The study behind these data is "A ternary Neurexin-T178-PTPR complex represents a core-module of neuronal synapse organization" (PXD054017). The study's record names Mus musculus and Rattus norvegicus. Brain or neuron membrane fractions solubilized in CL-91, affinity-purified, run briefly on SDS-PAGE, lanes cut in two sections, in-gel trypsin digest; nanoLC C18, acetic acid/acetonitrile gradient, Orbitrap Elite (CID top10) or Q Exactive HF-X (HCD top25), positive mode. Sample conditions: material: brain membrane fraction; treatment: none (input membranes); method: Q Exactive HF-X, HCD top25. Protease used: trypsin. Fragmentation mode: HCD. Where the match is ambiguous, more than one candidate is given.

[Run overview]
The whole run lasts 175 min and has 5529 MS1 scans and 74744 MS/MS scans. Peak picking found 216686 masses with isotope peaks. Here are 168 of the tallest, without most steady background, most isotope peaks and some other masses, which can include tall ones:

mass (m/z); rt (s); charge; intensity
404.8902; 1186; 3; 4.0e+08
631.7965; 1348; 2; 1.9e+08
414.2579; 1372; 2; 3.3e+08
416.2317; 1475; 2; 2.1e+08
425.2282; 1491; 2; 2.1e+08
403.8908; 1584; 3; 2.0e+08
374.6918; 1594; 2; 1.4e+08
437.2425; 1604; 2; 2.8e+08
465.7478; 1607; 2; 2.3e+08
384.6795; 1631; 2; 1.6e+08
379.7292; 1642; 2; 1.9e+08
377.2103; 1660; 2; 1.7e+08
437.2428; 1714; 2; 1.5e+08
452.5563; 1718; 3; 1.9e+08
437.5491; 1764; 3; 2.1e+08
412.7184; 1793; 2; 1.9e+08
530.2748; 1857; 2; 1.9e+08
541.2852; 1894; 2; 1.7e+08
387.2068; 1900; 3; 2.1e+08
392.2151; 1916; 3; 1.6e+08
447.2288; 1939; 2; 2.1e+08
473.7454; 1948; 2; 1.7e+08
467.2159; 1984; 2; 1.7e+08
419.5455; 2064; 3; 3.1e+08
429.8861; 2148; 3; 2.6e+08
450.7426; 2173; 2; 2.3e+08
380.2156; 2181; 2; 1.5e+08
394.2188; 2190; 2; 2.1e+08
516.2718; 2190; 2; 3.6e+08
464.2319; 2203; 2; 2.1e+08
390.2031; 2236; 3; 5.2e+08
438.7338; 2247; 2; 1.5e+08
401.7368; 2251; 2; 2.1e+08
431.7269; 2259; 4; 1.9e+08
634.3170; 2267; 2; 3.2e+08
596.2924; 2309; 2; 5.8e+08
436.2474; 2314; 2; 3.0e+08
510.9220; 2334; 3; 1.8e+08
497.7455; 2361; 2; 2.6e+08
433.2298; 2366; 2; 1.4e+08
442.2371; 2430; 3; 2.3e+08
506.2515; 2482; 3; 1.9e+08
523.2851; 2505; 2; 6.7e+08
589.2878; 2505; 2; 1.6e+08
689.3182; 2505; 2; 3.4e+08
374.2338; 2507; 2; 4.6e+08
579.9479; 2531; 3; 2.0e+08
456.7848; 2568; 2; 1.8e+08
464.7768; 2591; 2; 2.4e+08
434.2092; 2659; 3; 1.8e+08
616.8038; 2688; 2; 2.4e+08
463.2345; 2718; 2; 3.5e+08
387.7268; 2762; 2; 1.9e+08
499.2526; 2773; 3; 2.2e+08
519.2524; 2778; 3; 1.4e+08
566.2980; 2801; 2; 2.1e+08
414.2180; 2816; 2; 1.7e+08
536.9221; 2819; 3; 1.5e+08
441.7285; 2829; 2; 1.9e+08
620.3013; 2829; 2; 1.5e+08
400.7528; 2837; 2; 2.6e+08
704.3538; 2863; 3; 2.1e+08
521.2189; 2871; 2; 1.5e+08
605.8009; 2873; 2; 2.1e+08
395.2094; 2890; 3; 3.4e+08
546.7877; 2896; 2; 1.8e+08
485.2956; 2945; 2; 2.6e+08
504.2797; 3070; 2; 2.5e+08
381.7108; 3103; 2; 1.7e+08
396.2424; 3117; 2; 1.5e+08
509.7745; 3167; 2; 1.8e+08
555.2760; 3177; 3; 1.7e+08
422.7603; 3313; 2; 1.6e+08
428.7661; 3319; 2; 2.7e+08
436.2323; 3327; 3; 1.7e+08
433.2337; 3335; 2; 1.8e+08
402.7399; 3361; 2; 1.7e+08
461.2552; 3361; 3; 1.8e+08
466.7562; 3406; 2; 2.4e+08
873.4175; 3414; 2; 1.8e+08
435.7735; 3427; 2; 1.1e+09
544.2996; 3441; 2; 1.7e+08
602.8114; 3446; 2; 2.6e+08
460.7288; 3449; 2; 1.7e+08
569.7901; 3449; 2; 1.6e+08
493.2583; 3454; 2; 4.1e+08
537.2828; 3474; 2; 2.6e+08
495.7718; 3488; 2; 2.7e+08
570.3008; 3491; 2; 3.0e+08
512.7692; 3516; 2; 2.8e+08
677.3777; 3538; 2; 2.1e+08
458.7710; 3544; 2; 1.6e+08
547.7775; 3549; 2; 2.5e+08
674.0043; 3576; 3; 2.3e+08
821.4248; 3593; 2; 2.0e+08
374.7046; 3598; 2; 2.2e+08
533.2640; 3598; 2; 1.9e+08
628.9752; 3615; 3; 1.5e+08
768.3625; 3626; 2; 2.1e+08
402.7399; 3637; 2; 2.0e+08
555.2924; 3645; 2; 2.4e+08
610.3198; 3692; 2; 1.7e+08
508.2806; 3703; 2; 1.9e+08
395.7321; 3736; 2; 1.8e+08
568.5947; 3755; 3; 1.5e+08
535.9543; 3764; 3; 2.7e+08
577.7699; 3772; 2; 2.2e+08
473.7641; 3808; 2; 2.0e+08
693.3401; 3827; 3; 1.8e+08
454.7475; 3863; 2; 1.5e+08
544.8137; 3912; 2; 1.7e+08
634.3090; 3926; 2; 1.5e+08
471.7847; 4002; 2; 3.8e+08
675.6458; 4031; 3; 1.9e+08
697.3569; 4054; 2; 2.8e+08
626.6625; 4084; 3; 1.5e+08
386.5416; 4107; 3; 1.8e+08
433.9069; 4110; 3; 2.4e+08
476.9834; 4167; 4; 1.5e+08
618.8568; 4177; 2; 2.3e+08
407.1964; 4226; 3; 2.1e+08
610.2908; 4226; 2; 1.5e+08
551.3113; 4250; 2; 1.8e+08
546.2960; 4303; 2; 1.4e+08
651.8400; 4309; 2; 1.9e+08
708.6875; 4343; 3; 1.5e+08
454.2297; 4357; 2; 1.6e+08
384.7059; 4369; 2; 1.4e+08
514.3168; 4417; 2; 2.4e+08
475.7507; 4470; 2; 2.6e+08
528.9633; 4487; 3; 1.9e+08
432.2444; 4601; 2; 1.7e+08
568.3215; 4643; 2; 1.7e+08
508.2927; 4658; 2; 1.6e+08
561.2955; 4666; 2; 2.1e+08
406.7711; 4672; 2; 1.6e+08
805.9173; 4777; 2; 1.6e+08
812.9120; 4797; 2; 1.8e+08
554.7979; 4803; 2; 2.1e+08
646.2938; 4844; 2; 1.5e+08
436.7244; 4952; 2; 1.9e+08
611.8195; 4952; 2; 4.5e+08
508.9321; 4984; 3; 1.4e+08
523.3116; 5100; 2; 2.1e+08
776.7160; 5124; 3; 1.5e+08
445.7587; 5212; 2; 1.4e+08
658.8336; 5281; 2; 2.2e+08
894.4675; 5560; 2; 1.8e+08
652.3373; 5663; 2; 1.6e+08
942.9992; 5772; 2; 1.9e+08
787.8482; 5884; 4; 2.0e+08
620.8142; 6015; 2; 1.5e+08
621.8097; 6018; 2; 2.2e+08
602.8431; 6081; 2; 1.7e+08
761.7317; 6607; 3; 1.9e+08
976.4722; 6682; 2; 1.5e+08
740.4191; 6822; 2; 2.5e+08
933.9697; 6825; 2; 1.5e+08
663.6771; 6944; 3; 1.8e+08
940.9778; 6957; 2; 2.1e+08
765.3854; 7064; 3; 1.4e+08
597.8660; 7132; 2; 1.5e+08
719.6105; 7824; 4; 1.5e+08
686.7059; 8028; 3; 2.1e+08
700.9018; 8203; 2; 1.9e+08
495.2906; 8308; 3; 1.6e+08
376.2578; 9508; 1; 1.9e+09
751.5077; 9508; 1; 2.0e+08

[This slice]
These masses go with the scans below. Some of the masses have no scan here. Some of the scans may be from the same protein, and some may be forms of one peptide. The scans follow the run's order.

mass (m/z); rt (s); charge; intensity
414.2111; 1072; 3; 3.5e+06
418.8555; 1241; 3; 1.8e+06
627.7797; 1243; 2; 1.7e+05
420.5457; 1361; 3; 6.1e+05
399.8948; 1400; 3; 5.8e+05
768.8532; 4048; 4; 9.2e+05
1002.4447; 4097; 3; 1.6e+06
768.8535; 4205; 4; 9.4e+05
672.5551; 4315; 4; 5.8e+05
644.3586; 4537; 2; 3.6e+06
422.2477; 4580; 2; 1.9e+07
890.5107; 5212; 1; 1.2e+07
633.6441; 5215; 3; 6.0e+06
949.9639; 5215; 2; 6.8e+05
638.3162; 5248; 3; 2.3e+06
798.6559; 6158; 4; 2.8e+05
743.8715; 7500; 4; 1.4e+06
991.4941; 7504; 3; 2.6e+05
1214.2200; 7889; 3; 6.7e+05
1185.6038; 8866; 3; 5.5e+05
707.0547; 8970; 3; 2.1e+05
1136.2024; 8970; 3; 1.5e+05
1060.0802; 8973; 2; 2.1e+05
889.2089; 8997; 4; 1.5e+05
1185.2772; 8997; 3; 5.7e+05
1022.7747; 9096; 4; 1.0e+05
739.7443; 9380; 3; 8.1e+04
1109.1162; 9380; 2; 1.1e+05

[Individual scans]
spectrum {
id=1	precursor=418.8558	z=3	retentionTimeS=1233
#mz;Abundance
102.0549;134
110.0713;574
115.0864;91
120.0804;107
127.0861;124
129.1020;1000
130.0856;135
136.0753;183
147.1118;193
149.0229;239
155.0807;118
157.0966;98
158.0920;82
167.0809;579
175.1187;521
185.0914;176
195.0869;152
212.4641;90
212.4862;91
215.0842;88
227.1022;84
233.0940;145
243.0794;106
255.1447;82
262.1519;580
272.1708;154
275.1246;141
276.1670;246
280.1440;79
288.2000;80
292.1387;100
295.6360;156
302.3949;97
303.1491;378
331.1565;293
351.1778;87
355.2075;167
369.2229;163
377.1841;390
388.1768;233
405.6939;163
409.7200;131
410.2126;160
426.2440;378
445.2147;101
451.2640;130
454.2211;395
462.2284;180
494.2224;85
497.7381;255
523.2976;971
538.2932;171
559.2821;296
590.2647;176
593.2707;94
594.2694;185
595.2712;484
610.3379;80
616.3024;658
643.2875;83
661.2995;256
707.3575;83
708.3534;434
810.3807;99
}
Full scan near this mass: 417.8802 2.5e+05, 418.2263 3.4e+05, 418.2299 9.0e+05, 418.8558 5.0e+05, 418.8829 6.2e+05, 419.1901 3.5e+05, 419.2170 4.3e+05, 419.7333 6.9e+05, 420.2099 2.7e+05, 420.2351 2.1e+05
First choice: EMSPGHGPGETR, 99%
Peak labels:
102.0549: a1
110.0713: imm. H
158.0920: y1-NH3
175.1187: y1
233.0940: a2
243.0794: b2-H2O
276.1670: y2
280.1440: y5²⁺
292.1387: internal PGH
303.1491: y9³⁺
377.1841: y7²⁺
388.1768: y3-NH3
405.6939: y8²⁺
454.2211: y9²⁺
462.2284: y4
497.7381: y10²⁺
559.2821: y5
616.3024: y6
810.3807: y8

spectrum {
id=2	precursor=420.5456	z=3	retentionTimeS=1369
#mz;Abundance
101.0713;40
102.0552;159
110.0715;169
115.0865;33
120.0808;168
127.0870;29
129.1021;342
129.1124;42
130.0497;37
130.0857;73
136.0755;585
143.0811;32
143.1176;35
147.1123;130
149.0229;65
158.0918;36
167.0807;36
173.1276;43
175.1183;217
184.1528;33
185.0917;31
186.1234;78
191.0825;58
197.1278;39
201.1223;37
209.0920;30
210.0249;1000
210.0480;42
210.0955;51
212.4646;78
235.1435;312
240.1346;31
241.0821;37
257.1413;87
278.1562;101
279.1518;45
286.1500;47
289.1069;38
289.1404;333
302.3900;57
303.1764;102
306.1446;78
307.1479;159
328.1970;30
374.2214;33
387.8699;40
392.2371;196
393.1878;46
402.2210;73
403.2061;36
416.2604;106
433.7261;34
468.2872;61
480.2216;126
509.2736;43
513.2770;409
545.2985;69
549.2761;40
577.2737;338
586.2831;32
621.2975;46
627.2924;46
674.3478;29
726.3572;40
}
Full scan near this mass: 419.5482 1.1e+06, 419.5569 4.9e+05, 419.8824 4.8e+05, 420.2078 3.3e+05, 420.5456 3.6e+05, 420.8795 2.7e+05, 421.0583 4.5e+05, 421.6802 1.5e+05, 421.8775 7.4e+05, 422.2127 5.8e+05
First choice: KQAEEEELQR, 90%
Peak labels:
101.0713: imm. Q
102.0552: imm. E
120.0808: b2-H2O²⁺
129.1124: imm. R
158.0918: y1-NH3
175.1183: y1
240.1346: b2-NH3
286.1500: y2-NH3
303.1764: y2
328.1970: b3
393.1878: y6-H2O²⁺
416.2604: y3
545.2985: y4
586.2831: b5
674.3478: y5

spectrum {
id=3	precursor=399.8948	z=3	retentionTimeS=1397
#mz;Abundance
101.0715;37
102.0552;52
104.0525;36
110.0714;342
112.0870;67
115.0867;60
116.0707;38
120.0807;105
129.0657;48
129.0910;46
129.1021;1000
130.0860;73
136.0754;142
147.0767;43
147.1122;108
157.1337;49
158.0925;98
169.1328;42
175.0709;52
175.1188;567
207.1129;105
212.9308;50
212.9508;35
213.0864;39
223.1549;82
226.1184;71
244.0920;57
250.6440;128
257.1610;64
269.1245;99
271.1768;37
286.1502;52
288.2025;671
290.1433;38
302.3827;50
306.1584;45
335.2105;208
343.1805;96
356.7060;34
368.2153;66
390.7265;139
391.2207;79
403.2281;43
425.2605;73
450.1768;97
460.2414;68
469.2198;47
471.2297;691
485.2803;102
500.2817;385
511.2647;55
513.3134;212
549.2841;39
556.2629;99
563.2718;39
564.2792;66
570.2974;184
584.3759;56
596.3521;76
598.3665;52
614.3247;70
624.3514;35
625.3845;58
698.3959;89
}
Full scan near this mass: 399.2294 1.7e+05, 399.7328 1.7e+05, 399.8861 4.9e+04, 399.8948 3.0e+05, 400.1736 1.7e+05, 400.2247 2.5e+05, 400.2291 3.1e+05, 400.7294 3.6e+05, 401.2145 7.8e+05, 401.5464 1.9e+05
First choice: ARQDVKPDIR, 99%
Peak labels:
101.0715: imm. Q
112.0870: imm. R-NH3
158.0925: y1-NH3
175.1188: y1
250.6440: y4²⁺
271.1768: y2-NH3
288.2025: y2
403.2281: y3
471.2297: b4
500.2817: y4
570.2974: b5
698.3959: b6

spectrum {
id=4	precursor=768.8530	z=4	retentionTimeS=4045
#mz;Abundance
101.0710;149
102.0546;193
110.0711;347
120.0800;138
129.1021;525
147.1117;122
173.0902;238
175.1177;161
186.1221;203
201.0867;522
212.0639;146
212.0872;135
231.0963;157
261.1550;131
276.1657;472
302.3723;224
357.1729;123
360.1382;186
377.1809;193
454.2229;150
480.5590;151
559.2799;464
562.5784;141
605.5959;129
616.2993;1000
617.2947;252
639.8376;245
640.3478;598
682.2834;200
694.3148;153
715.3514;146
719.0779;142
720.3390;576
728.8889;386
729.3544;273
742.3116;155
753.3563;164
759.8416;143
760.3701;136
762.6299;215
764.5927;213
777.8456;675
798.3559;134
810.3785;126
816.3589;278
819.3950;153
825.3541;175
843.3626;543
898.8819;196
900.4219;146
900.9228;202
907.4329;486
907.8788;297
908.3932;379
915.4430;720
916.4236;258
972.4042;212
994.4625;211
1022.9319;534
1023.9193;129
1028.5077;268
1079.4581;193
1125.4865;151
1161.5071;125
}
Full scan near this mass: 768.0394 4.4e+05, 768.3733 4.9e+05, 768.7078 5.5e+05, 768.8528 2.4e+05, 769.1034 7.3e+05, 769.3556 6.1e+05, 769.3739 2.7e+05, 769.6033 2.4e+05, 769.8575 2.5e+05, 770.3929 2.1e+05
Compared with scan 1, the neutral mass is about 1817.84 Da heavier. The peaks in common include scan 1's y1, y2, y5, y6, y7²⁺, y8 and y9²⁺.
First choice: AEVGKDESVITEEMN[Deamidated]GKEMSPGHGPGETR, 98%
Peak labels:
102.0546: imm. E
110.0711: imm. H
173.0902: a2
175.1177: y1
186.1221: internal GK
201.0867: b2
231.0963: internal TE
276.1657: y2
357.1729: b4
360.1382: internal TEE
377.1809: y7²⁺
454.2229: y9²⁺
480.5590: y14³⁺
559.2799: y5
562.5784: y16³⁺
605.5959: y17³⁺
616.2993: y6
617.2947: y6 13C
682.2834: y19³⁺
694.3148: b13²⁺
720.3390: y14²⁺
729.3544: b7
753.3563: y7
759.8416: b14²⁺
764.5927: p-NH3⁴⁺
777.8456: y15²⁺
798.3559: b8-H2O
810.3785: y8
816.3589: b8
843.3626: y16²⁺
898.8819: y17-H2O²⁺
900.9228: b17-H2O²⁺
907.4329: y9
907.8788: y17²⁺
908.3932: y17²⁺ 13C
915.4430: b9
972.4042: y18²⁺
994.4625: y10
1022.9319: y19²⁺
1028.5077: b10
1079.4581: y20²⁺
1125.4865: y11

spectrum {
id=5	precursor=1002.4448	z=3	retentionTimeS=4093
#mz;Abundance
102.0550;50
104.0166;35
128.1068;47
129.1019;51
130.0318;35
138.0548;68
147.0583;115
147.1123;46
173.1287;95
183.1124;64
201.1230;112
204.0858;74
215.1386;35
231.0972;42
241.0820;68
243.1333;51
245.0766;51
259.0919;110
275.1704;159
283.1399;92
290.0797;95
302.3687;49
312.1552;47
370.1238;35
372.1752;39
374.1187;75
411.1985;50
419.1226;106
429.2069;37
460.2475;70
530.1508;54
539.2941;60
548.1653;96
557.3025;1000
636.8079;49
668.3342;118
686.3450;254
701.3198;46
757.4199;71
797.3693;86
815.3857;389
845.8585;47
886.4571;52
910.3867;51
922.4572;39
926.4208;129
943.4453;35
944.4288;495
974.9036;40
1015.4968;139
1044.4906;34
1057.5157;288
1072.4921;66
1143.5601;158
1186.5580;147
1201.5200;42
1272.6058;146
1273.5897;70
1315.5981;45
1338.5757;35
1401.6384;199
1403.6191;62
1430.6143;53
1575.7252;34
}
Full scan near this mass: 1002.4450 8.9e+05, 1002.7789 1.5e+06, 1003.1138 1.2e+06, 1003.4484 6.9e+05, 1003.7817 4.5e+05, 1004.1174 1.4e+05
First choice: VTEGTIREEQEEC[Propionamide]DEELEEEPGQGAK, 90%
Peak labels:
102.0550: imm. E
129.1019: y1-H2O
147.1123: y1
173.1287: a2
183.1124: b2-H2O
201.1230: b2
215.1386: internal TI
231.0972: internal TE
241.0820: internal EE-H2O
243.1333: internal EL
245.0766: internal DE
259.0919: internal EE
275.1704: y3
283.1399: internal PGQ
290.0797: internal C[Propionamide]D
312.1552: b3-H2O
372.1752: internal EEL
374.1187: internal DEE
411.1985: internal PGQGA
419.1226: internal EC[Propionamide]D
460.2475: y5
548.1653: internal EEC[Propionamide]D
557.3025: y6
636.8079: b11²⁺
668.3342: y7-H2O
686.3450: y7
701.3198: b12²⁺
757.4199: b7
797.3693: y8-H2O
815.3857: y8
845.8585: b14²⁺
886.4571: b8
910.3867: b15²⁺
926.4208: y9-H2O
944.4288: y9
974.9036: b16²⁺
1015.4968: b9
1057.5157: y10
1143.5601: b10
1186.5580: y11
1272.6058: b11
1273.5897: b11 13C
1315.5981: y12
1338.5757: y23²⁺
1401.6384: b12
1430.6143: y13

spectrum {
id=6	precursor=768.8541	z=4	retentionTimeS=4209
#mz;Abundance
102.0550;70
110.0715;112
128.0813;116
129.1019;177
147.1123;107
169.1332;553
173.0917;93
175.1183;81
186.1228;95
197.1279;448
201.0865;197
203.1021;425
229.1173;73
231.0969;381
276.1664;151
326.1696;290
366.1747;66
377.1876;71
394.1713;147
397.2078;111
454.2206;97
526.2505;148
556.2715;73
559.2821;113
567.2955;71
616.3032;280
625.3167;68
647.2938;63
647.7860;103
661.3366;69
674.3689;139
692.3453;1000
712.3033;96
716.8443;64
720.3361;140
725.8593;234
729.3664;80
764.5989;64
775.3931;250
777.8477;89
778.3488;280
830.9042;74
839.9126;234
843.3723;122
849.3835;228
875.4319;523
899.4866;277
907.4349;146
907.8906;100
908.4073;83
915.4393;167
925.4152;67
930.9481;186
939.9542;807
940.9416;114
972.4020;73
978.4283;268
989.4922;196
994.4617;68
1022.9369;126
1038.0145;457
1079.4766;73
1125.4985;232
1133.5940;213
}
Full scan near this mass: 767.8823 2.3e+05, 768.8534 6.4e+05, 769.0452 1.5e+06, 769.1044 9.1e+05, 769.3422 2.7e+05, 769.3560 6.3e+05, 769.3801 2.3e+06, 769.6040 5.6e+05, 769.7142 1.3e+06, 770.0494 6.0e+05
The same precursor as scan 4, but 3 min later. The peaks in common include scan 4's y11, y14²⁺, y15²⁺, y16²⁺, y17²⁺, y18²⁺, y19²⁺ and y20²⁺.
First choice: AEVGKDESVITEEMN[Deamidated]GKEMSPGHGPGETR, 98%
Peak labels:
102.0550: imm. E
110.0715: imm. H
173.0917: a2
175.1183: y1
201.0865: b2
276.1664: y2
377.1876: y7²⁺
454.2206: y9²⁺
559.2821: y5
616.3032: y6
720.3361: y14²⁺
764.5989: p-NH3⁴⁺
777.8477: y15²⁺
843.3723: y16²⁺
907.4349: y9
907.8906: y17²⁺
908.4073: y17²⁺ 13C
915.4393: b9
972.4020: y18²⁺
994.4617: y10
1022.9369: y19²⁺
1079.4766: y20²⁺
1125.4985: y11

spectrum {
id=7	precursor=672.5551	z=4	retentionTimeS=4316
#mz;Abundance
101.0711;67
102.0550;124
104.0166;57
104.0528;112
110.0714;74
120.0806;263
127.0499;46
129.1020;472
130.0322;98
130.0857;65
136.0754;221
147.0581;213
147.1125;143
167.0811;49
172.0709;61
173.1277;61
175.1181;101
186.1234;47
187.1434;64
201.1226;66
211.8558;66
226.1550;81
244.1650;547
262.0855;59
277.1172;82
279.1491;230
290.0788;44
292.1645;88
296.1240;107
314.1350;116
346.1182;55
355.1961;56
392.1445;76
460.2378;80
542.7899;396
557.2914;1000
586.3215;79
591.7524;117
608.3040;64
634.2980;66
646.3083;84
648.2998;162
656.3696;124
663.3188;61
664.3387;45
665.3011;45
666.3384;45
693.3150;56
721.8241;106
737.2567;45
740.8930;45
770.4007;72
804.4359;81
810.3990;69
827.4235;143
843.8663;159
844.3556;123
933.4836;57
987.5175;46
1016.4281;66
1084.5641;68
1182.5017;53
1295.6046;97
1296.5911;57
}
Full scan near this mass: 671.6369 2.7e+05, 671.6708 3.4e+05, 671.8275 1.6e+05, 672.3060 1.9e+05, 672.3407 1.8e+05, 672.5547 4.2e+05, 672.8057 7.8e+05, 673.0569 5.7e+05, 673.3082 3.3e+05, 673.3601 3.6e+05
First choice: YKDSAQKDDMIFEDC[Propionamide]GNVPSEPK, 90%
Peak labels:
101.0711: imm. Q
102.0550: imm. E
104.0528: imm. M
120.0806: imm. F
129.1020: y1-H2O
130.0857: y1-NH3
136.0754: imm. Y
147.1125: y1
172.0709: internal GN
226.1550: y2-H2O
244.1650: y2
262.0855: internal DC[Propionamide]-CO
277.1172: internal FE
279.1491: y5²⁺
290.0788: internal DC[Propionamide]
292.1645: b2
296.1240: internal PSE-H2O
314.1350: internal PSE
346.1182: internal C[Propionamide]GN
355.1961: y3-H2O
392.1445: internal FED
460.2378: y4
557.2914: y5
591.7524: b10²⁺
648.2998: b11²⁺
693.3150: b6
721.8241: b12²⁺
770.4007: y7
810.3990: y8-NH3
827.4235: y8
843.8663: b14²⁺
844.3556: b14²⁺ 13C
1016.4281: b17²⁺
1182.5017: b10

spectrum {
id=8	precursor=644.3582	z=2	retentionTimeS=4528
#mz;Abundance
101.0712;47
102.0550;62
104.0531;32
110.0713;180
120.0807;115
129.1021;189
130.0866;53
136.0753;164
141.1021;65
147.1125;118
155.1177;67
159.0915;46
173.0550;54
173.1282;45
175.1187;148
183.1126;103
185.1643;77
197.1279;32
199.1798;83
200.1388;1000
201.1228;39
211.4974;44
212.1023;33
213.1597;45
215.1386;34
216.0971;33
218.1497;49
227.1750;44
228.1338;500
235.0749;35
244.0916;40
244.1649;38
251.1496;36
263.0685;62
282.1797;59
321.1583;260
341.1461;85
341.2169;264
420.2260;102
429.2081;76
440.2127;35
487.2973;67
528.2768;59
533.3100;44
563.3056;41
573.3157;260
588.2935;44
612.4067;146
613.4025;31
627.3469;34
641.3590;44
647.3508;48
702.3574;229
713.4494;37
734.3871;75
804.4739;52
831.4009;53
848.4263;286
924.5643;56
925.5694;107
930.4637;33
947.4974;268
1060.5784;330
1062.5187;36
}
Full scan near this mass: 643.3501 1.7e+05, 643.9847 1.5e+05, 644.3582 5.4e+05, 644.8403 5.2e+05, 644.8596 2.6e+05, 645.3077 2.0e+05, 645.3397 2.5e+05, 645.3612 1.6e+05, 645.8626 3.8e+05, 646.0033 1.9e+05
First choice: no reliable match

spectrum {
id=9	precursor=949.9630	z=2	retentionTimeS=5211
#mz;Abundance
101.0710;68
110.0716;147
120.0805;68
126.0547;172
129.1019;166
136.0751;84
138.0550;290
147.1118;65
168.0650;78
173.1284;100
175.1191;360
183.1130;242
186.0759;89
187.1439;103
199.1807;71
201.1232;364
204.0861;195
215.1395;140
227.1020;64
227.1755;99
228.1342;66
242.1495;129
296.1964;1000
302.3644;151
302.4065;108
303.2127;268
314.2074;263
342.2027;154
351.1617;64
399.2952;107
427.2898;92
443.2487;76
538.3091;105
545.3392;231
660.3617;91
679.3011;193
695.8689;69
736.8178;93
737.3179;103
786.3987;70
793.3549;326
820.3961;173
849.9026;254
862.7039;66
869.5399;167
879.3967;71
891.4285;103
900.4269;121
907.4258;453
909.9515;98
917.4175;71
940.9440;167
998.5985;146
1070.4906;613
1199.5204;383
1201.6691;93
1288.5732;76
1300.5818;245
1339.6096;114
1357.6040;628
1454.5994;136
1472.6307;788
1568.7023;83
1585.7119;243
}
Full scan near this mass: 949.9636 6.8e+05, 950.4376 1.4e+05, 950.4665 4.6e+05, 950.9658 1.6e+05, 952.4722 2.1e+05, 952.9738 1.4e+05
First choice: VTLLDGTEYSC[Carbamidomethyl]DLEKR, 99%
Peak labels:
136.0751: imm. Y
173.1284: a2
175.1191: y1
183.1130: b2-H2O
187.1439: internal TL-CO
199.1807: internal LL-CO
201.1232: b2
215.1395: internal TL
227.1755: internal LL
296.1964: b3-H2O
303.2127: y2
314.2074: b3
342.2027: internal LLD
399.2952: a4
427.2898: b4
443.2487: internal TLLD
545.3392: y4
660.3617: y5
679.3011: y11²⁺
736.8178: y12²⁺
737.3179: y12²⁺ 13C
793.3549: y13²⁺
820.3961: y6
849.9026: y14²⁺
891.4285: y15-H2O²⁺
900.4269: y15²⁺
907.4258: y7
940.9440: p-H2O²⁺
1070.4906: y8
1199.5204: y9
1300.5818: y10
1357.6040: y11
1472.6307: y12
1568.7023: y13-NH3
1585.7119: y13

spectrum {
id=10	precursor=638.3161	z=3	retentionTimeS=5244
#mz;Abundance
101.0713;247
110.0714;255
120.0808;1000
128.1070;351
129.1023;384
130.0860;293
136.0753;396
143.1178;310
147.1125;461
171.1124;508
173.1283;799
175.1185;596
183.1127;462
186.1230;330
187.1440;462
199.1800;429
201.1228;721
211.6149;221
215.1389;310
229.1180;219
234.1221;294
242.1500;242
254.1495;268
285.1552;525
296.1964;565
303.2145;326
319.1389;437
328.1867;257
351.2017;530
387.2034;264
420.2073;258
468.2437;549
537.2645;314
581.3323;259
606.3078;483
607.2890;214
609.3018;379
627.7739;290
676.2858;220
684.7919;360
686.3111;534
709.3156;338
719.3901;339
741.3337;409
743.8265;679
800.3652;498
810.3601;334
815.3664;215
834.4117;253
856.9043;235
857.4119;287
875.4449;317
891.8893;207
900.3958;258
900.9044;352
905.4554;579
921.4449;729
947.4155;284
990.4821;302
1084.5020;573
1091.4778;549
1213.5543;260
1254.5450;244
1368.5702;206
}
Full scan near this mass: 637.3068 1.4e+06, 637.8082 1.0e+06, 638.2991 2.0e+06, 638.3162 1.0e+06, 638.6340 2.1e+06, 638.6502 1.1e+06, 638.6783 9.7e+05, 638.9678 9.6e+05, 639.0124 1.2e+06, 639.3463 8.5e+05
Relative to scan 9, this peptide measures about 14.02 Da heavier. Shared peaks include scan 9's b2, y1 and y2. Moved by the same mass, divided by the ion's charge: that scan's y6 to 834.4117, y7 to 921.4449, y8 to 1084.5020, y9 to 1213.5543, y11²⁺ to 686.3111.
First choice: VTLLDGTEYSC[Propionamide]DLEKR, 70%
Peak labels:
136.0753: imm. Y
173.1283: a2
175.1185: y1
183.1127: b2-H2O
201.1228: b2
296.1964: b3-H2O
303.2145: y2
581.3323: b6-H2O
607.2890: y9²⁺
686.3111: y11²⁺
743.8265: y12²⁺
800.3652: y13²⁺
834.4117: y6
856.9043: y14²⁺
857.4119: y14²⁺ 13C
921.4449: y7
1084.5020: y8
1213.5543: y9
1368.5702: b12

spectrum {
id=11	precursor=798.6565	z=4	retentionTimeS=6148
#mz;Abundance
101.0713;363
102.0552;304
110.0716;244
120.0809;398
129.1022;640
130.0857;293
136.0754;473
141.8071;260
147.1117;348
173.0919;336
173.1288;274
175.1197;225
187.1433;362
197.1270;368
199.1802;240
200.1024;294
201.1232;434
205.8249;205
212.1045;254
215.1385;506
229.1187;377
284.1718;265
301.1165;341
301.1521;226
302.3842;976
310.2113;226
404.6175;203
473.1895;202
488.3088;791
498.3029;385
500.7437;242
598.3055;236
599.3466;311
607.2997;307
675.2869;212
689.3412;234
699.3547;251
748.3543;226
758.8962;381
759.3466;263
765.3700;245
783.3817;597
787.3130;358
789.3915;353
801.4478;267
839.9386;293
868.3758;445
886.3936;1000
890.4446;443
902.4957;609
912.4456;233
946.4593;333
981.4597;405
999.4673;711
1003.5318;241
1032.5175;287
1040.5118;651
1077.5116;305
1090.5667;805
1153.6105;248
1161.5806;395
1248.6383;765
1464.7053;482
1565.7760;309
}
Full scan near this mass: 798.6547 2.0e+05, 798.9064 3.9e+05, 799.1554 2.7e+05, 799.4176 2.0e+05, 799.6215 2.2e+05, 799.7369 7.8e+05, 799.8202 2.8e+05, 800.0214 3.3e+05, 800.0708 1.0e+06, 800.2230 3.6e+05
First choice: IDGGAGGDSGVLLTAQTITSESASTTTTTHITK, 99%
Peak labels:
101.0713: imm. Q
102.0552: imm. E
110.0716: imm. H
129.1022: y1-H2O
130.0857: y1-NH3
147.1117: y1
173.0919: internal TA
187.1433: internal LT-CO
197.1270: internal LT-H2O
200.1024: internal AQ
201.1232: a2
215.1385: internal LT
229.1187: b2
301.1165: internal DGGA
301.1521: internal TAQ
498.3029: y4
599.3466: y5
689.3412: y13²⁺
783.3817: y15²⁺
787.3130: b10
801.4478: y7
839.9386: y16²⁺
868.3758: b11-H2O
886.3936: b11
890.4446: y17²⁺
902.4957: y8
981.4597: b12-H2O
999.4673: b12
1003.5318: y9
1040.5118: y20²⁺
1090.5667: y10
1153.6105: y22²⁺
1161.5806: y11
1248.6383: y12
1464.7053: y14
1565.7760: y15

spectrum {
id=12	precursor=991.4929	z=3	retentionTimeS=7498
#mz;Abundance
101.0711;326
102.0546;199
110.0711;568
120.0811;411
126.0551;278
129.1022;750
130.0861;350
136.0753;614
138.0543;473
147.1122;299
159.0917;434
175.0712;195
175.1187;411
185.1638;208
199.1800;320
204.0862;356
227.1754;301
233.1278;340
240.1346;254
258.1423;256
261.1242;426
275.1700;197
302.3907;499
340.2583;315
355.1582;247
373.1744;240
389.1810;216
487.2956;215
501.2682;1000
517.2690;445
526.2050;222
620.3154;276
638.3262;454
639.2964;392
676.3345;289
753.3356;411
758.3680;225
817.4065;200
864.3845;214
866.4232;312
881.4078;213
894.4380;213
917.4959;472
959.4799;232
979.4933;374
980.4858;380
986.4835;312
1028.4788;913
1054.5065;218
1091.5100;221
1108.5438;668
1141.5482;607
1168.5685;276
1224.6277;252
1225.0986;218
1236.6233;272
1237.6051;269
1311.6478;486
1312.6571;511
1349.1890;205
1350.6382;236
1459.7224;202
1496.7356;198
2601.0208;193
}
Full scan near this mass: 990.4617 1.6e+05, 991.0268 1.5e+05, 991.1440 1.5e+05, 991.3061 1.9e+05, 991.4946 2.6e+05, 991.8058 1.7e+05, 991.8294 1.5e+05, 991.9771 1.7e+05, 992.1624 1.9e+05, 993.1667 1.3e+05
First choice: VC[Carbamidomethyl]EHLNLLEKDYFGLLFQDHPEQK, 99%
Peak labels:
101.0711: imm. Q
102.0546: imm. E
110.0711: imm. H
120.0811: imm. F
129.1022: y1-H2O
130.0861: y1-NH3
136.0753: imm. Y
147.1122: y1
199.1800: internal LL-CO
227.1754: internal LL
258.1423: y2-NH3
275.1700: y2
355.1582: internal PEQ
373.1744: internal EKD
501.2682: y4
526.2050: b4
620.3154: y5-H2O
638.3262: y5
639.2964: b5
676.3345: b11²⁺
753.3356: b6
864.3845: y7-NH3
866.4232: b7
881.4078: y7
979.4933: b8
980.4858: b8 13C
1028.4788: y8
1091.5100: b9-NH3
1108.5438: b9
1141.5482: y9
1236.6233: b10
1237.6051: y10-NH3
1311.6478: y11
1312.6571: y11 13C
1496.7356: b12-H2O

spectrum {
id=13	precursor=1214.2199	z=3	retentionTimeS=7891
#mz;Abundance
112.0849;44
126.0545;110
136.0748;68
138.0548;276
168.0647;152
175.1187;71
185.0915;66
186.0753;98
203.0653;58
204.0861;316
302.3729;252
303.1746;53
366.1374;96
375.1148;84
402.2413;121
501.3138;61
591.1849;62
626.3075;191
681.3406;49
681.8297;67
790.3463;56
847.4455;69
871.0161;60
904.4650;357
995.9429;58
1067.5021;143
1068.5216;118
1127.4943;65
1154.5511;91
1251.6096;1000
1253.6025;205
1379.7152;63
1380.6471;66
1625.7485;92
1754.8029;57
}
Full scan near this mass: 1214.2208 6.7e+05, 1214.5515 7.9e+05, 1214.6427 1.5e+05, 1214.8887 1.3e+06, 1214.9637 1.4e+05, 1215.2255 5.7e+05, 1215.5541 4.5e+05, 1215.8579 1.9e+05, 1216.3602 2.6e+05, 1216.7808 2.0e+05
First choice: SDGDTDSVSTMVVHDVEEISGTQPSYGGGTMVVQR, 90%
Peak labels:
112.0849: imm. R-NH3
136.0748: imm. Y
175.1187: y1
185.0915: internal PS
203.0653: b2
303.1746: y2
375.1148: b4
402.2413: y3
501.3138: y4
591.1849: b6
626.3075: y12²⁺
681.3406: y13-H2O²⁺
681.8297: y13-NH3²⁺
847.4455: y8
904.4650: y9
1067.5021: y10
1068.5216: y10 13C
1154.5511: y11
1251.6096: y12
1380.6471: y26-NH3²⁺

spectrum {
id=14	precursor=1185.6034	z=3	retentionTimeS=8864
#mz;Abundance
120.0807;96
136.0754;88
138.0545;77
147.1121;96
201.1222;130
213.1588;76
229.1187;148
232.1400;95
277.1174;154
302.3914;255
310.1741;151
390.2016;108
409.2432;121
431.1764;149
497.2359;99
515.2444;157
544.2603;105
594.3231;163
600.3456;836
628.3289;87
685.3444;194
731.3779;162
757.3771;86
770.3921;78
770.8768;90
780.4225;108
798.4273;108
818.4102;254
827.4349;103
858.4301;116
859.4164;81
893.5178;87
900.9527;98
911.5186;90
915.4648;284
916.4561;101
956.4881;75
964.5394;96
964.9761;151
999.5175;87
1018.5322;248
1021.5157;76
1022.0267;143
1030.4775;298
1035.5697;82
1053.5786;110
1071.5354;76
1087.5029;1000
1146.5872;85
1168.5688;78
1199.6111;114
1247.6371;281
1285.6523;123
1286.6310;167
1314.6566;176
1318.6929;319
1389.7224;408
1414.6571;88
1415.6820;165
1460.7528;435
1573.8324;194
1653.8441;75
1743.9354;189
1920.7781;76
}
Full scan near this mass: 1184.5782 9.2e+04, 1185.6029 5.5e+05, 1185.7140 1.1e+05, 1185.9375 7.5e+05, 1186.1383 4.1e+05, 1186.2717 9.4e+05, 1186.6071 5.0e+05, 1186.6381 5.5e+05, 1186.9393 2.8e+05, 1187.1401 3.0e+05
First choice: SLDDIDLSALRDPAGIFELVEVVGN[Deamidated]GTYGQVYK, 90%
Peak labels:
120.0807: imm. F
136.0754: imm. Y
147.1121: y1
201.1222: b2
213.1588: internal LV
229.1187: internal LD
277.1174: internal FE
310.1741: y2
390.2016: internal IFE
409.2432: y3
431.1764: b4
544.2603: b5
594.3231: y5
757.3771: y6
770.3921: b15²⁺
818.4102: b16-NH3²⁺
858.4301: y7
859.4164: b8
915.4648: y8
916.4561: y8 13C
956.4881: b18-NH3²⁺
964.9761: b18²⁺
999.5175: y18-H2O²⁺
1021.5157: b19²⁺
1022.0267: b19²⁺ 13C
1030.4775: y9
1087.5029: y10
1168.5688: y11-H2O
1199.6111: b11
1247.6371: y23-H2O²⁺
1285.6523: y12
1314.6566: b12
1414.6571: y13

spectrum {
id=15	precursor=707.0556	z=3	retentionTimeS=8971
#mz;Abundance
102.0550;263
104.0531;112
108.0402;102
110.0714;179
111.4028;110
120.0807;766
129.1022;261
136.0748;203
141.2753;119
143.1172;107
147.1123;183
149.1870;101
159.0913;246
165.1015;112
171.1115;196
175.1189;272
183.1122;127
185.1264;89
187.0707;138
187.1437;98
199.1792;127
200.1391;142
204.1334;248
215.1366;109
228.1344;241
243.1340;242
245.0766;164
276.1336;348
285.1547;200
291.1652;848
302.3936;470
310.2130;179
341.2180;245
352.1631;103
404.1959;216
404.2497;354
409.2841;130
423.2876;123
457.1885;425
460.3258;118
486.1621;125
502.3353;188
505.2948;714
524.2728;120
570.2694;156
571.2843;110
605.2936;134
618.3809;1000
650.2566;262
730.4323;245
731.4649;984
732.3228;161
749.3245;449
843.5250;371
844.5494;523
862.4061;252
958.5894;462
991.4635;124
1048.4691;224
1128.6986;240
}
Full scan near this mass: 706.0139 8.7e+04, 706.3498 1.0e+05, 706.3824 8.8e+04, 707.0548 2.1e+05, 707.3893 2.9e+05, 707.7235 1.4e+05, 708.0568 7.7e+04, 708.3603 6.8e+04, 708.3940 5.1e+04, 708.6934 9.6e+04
First choice: FQQMDVLEGLNLLITISGK, 99%
Peak labels:
102.0550: imm. E
104.0531: imm. M
120.0807: imm. F
129.1022: y1-H2O
143.1172: internal GL-CO
147.1123: y1
171.1115: internal GL
187.0707: internal EG
187.1437: internal IT-CO
200.1391: internal LN-CO
204.1334: y2
215.1366: internal IT
228.1344: internal LN
243.1340: internal LE
276.1336: b2
285.1547: internal GLN
291.1652: y3
341.2180: internal LNL
404.1959: b3
404.2497: y4
505.2948: y5
618.3809: y6
650.2566: b5
731.4649: y7
749.3245: b6
844.5494: y8
862.4061: b7
958.5894: y9
991.4635: b8
1048.4691: b9
1128.6986: y11

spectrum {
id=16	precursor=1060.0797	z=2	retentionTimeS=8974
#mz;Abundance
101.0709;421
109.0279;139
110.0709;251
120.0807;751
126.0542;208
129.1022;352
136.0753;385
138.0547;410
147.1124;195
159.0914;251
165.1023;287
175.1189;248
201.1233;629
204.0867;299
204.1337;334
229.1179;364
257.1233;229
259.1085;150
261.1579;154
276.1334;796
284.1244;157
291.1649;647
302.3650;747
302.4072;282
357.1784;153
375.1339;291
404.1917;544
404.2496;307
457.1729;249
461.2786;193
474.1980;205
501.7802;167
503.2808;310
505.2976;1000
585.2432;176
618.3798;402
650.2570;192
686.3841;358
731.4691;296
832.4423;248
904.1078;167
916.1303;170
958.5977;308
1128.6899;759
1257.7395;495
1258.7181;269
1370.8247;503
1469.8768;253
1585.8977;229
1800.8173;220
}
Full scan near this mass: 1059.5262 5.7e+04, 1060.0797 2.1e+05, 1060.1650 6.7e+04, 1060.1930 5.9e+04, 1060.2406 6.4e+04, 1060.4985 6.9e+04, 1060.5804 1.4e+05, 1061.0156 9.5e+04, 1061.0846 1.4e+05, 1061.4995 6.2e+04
Same neutral mass as scan 15, at another charge and at about the same time. Shared peaks include scan 15's y2, y3, y4, y5, y6, y7, y9 and y11.
First choice: FQQMDVLEGLNLLITISGK, 99%
Peak labels:
101.0709: imm. Q
120.0807: imm. F
129.1022: y1-H2O
147.1124: y1
201.1233: internal IS
204.1337: y2
257.1233: internal QQ
259.1085: b2-NH3
276.1334: b2
291.1649: y3
375.1339: internal QMD
404.1917: b3
404.2496: y4
474.1980: internal QMDV
505.2976: y5
618.3798: y6
650.2570: b5
731.4691: y7
958.5977: y9
1128.6899: y11
1257.7395: y12
1370.8247: y13
1469.8768: y14

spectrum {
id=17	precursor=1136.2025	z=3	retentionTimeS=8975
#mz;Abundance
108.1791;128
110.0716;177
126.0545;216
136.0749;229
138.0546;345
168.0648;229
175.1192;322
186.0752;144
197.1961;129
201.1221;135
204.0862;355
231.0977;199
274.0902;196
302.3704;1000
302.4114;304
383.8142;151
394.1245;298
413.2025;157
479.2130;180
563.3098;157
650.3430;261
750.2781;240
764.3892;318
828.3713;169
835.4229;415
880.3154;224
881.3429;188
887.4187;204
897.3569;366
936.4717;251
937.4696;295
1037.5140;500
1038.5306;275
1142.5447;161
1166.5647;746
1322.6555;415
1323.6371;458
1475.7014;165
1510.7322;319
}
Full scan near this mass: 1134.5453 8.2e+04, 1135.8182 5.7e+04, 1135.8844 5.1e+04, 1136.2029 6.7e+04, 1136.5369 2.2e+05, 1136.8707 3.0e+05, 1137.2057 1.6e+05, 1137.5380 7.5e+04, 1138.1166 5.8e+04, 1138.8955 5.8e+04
First choice: YDDIENFPLSDLMTEISTGVETTANSSTSLR, 90%
Peak labels:
136.0749: imm. Y
175.1192: y1
201.1221: internal LS
231.0977: internal TE
394.1245: b3
413.2025: internal PLSD
563.3098: y5
650.3430: y6
750.2781: b6
764.3892: y7
835.4229: y8
897.3569: b7
936.4717: y9
937.4696: y9 13C
1037.5140: y10
1038.5306: y10 13C
1166.5647: y11
1322.6555: y13
1323.6371: y13 13C
1510.7322: y15

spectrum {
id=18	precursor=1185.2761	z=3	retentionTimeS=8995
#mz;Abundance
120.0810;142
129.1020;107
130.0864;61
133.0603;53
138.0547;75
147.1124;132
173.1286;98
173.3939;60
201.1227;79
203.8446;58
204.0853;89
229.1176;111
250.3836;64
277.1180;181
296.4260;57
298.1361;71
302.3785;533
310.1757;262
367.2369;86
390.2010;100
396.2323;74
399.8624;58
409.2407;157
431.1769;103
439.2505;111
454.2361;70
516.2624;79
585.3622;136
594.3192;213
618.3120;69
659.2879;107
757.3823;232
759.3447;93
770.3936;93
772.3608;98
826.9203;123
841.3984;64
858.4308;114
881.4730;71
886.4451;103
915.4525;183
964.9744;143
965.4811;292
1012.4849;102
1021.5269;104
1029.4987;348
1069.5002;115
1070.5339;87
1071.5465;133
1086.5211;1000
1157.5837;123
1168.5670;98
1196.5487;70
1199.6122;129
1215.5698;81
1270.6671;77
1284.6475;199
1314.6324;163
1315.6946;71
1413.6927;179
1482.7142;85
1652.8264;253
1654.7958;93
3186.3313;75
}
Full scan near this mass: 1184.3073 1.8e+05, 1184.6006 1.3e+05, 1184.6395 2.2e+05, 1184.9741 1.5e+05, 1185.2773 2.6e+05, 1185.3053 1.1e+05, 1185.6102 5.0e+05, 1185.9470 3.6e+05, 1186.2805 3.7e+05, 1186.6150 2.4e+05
Relative to scan 14, the neutral mass is about 0.98 Da lighter. Recurring here: that scan's b19²⁺, y1, y2, y3, y5, y6, y7 and y8. Shifted by that mass: that scan's y9 to 1029.4987, y10 to 1086.5211, y12 to 1284.6475, y13 to 1413.6927.
First choice: SLDDIDLSALRDPAGIFELVEVVGNGTYGQVYK, 99%
Peak labels:
120.0810: imm. F
129.1020: y1-H2O
130.0864: y1-NH3
147.1124: y1
173.1286: a2
201.1227: b2
229.1176: internal LD
277.1180: internal FE
298.1361: b3-H2O
310.1757: y2
390.2010: internal IFE
409.2407: y3
431.1769: b4
594.3192: y5
659.2879: b6
757.3823: y6
770.3936: b15²⁺
772.3608: b7
826.9203: b16²⁺
841.3984: b8-H2O
858.4308: y7
915.4525: y8
964.9744: b18²⁺
965.4811: b18²⁺ 13C
1012.4849: y9-NH3
1021.5269: b19²⁺
1029.4987: y9
1069.5002: y10-NH3
1086.5211: y10
1168.5670: y11-NH3
1199.6122: b11
1284.6475: y12
1314.6324: b12
1413.6927: y13
1482.7142: b14
1652.8264: b16

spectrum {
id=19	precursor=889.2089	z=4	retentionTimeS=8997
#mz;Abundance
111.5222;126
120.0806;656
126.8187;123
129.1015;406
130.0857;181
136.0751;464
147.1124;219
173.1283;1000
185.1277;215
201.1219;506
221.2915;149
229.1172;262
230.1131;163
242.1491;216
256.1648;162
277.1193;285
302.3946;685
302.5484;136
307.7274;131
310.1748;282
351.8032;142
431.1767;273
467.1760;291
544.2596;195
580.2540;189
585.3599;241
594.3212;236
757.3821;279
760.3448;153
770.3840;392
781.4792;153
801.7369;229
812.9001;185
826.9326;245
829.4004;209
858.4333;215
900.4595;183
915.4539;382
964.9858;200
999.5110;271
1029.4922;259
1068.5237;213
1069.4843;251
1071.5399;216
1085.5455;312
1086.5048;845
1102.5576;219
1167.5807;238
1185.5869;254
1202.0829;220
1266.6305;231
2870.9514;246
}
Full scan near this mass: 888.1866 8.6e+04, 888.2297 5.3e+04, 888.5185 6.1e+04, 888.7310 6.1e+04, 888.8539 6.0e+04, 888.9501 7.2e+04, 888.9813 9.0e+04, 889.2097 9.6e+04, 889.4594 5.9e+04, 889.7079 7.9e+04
Same neutral mass as scan 18, in a different charge state and at about the same time. Shared peaks include scan 18's b18²⁺, y1, y2, y5, y6, y7, y8 and y9.
First choice: SLDDIDLSALRDPAGIFELVEVVGNGTYGQVYK, 99%
Peak labels:
120.0806: imm. F
129.1015: y1-H2O
130.0857: y1-NH3
136.0751: imm. Y
147.1124: y1
173.1283: a2
185.1277: internal AL
201.1219: b2
229.1172: internal LD
242.1491: internal AGI
256.1648: internal VVG
277.1193: internal FE
310.1748: y2
431.1767: b4
544.2596: b5
594.3212: y5
757.3821: y6
770.3840: b15²⁺
826.9326: b16²⁺
858.4333: y7
900.4595: b17²⁺
915.4539: y8
964.9858: b18²⁺
999.5110: y18-NH3²⁺
1029.4922: y9
1069.4843: y10-NH3
1167.5807: y11-H2O
1185.5869: y11
1266.6305: y12-H2O

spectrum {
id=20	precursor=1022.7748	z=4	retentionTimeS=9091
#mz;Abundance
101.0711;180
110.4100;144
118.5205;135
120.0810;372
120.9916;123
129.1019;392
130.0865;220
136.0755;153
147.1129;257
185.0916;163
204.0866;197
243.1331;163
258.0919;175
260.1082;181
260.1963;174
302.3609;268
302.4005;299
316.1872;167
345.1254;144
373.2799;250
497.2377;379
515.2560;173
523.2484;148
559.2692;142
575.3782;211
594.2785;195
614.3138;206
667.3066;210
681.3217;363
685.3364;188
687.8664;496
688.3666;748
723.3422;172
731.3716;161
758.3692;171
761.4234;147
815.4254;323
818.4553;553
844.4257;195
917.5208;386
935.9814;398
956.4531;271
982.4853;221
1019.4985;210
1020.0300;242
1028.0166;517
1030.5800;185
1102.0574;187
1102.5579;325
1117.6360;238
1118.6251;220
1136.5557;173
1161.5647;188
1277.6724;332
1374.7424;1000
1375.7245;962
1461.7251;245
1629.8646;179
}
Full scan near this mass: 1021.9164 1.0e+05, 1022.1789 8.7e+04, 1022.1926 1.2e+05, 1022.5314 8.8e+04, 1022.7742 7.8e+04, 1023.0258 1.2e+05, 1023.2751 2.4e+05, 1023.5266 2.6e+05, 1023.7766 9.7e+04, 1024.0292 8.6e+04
First choice: VKDAAEATLTC[Carbamidomethyl]IMQLLGAFPSPSGPASPC[Carbamidomethyl]SLVNETTLIK, 90%
Peak labels:
101.0711: imm. Q
120.0810: imm. F
129.1019: y1-H2O
130.0865: y1-NH3
147.1129: y1
185.0916: internal PS
243.1331: b5²⁺
258.0919: internal PC[Carbamidomethyl]
260.1082: internal MQ
260.1963: y2
316.1872: internal TLT
345.1254: internal SPC[Carbamidomethyl]
373.2799: y3
497.2377: internal PSGPAS
523.2484: internal PSPSGP
575.3782: y5
614.3138: b6
685.3364: b7
687.8664: y12²⁺
688.3666: y12²⁺ 13C
731.3716: y13²⁺
758.3692: b14-NH3²⁺
815.4254: y15²⁺
818.4553: y7
917.5208: y8
935.9814: y18²⁺
982.4853: b10-H2O
1019.4985: y20-NH3²⁺
1028.0166: y20²⁺
1030.5800: y9
1117.6360: y10
1118.6251: y10 13C
1277.6724: y11
1374.7424: y12
1375.7245: y12 13C
1461.7251: y13
1629.8646: y15

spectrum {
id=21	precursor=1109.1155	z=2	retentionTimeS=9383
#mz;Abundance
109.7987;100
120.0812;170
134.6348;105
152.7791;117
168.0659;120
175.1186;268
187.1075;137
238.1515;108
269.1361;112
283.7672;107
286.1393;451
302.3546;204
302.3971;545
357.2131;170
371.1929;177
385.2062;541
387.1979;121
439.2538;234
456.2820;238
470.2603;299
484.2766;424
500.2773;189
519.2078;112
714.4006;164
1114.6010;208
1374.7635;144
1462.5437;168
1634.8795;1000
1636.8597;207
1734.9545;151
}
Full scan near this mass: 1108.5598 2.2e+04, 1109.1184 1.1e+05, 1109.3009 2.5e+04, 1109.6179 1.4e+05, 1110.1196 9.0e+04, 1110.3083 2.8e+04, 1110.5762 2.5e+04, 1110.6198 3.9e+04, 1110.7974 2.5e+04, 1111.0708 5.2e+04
First choice: GIDVVVPYFISALETILPDR, 99%
Peak labels:
120.0812: imm. F
175.1186: y1
286.1393: b3
357.2131: a4
385.2062: b4
387.1979: y3
439.2538: internal ILPD
456.2820: a5
484.2766: b5
500.2773: y4
714.4006: y6
1114.6010: y10
1374.7635: b13
1634.8795: y14

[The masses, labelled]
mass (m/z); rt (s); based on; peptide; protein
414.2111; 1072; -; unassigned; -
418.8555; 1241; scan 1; EMSPGHGPGETR; Epb41l2
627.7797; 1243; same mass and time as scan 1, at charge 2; EMSPGHGPGETR; Epb41l2
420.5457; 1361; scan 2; KQAEEEELQR; Rbsn
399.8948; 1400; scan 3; ARQDVKPDIR; Magi2
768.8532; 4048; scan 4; AEVGKDESVITEEMN[Deamidated]GKEMSPGHGPGETR; Epb41l2
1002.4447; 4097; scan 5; VTEGTIREEQEEC[Propionamide]DEELEEEPGQGAK; Epb41l2
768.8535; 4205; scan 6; AEVGKDESVITEEMN[Deamidated]GKEMSPGHGPGETR; Epb41l2
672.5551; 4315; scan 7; YKDSAQKDDMIFEDC[Propionamide]GNVPSEPK; Atp1b1
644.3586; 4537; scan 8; unassigned; -
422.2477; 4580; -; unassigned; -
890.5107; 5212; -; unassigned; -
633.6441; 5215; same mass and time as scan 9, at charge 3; VTLLDGTEYSC[Carbamidomethyl]DLEKR; Epb41l2
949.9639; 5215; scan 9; VTLLDGTEYSC[Carbamidomethyl]DLEKR; Epb41l2
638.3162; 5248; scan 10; VTLLDGTEYSC[Propionamide]DLEKR (uncertain); Epb41l2, if the peptide is right
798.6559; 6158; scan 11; IDGGAGGDSGVLLTAQTITSESASTTTTTHITK; Epb41l2
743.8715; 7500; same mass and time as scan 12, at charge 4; VC[Carbamidomethyl]EHLNLLEKDYFGLLFQDHPEQK; Epb41l2
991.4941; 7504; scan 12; VC[Carbamidomethyl]EHLNLLEKDYFGLLFQDHPEQK; Epb41l2
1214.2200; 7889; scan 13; SDGDTDSVSTMVVHDVEEISGTQPSYGGGTMVVQR; Mink1
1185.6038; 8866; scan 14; SLDDIDLSALRDPAGIFELVEVVGN[Deamidated]GTYGQVYK; Mink1
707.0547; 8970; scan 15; FQQMDVLEGLNLLITISGK; Mink1
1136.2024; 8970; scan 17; YDDIENFPLSDLMTEISTGVETTANSSTSLR; Ralgapb
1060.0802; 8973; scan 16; FQQMDVLEGLNLLITISGK; Mink1
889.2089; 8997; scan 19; SLDDIDLSALRDPAGIFELVEVVGNGTYGQVYK; Mink1
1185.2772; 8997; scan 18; SLDDIDLSALRDPAGIFELVEVVGNGTYGQVYK; Mink1
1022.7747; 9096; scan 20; VKDAAEATLTC[Carbamidomethyl]IMQLLGAFPSPSGPASPC[Carbamidomethyl]SLVNETTLIK; Ralgapb
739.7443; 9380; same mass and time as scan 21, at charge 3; GIDVVVPYFISALETILPDR; Ralgapb
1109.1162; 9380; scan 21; GIDVVVPYFISALETILPDR; Ralgapb

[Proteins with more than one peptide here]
- Scans 1, 4, 5, 6, 9, 11 and 12: 6 peptides of Band 4.1-like protein 2 (Epb41l2, O70318). These scans cover residues 215-230, 240-263, 679-707, 744-769 and 894-926 of its 988 residues. Scan 10 may belong here too.
- Scans 13, 14, 15, 16, 18 and 19: 3 peptides of Misshapen-like kinase 1 (Mink1, Q9JM52). These scans cover residues 9-41, 832-866 and 1036-1054 of its 1308 residues.
- Scans 17, 20 and 21: 3 peptides of Ral GTPase-activating protein subunit beta (Ralgapb, Q8BQZ4). These scans cover residues 567-586, 884-922 and 1341-1371 of its 1484 residues.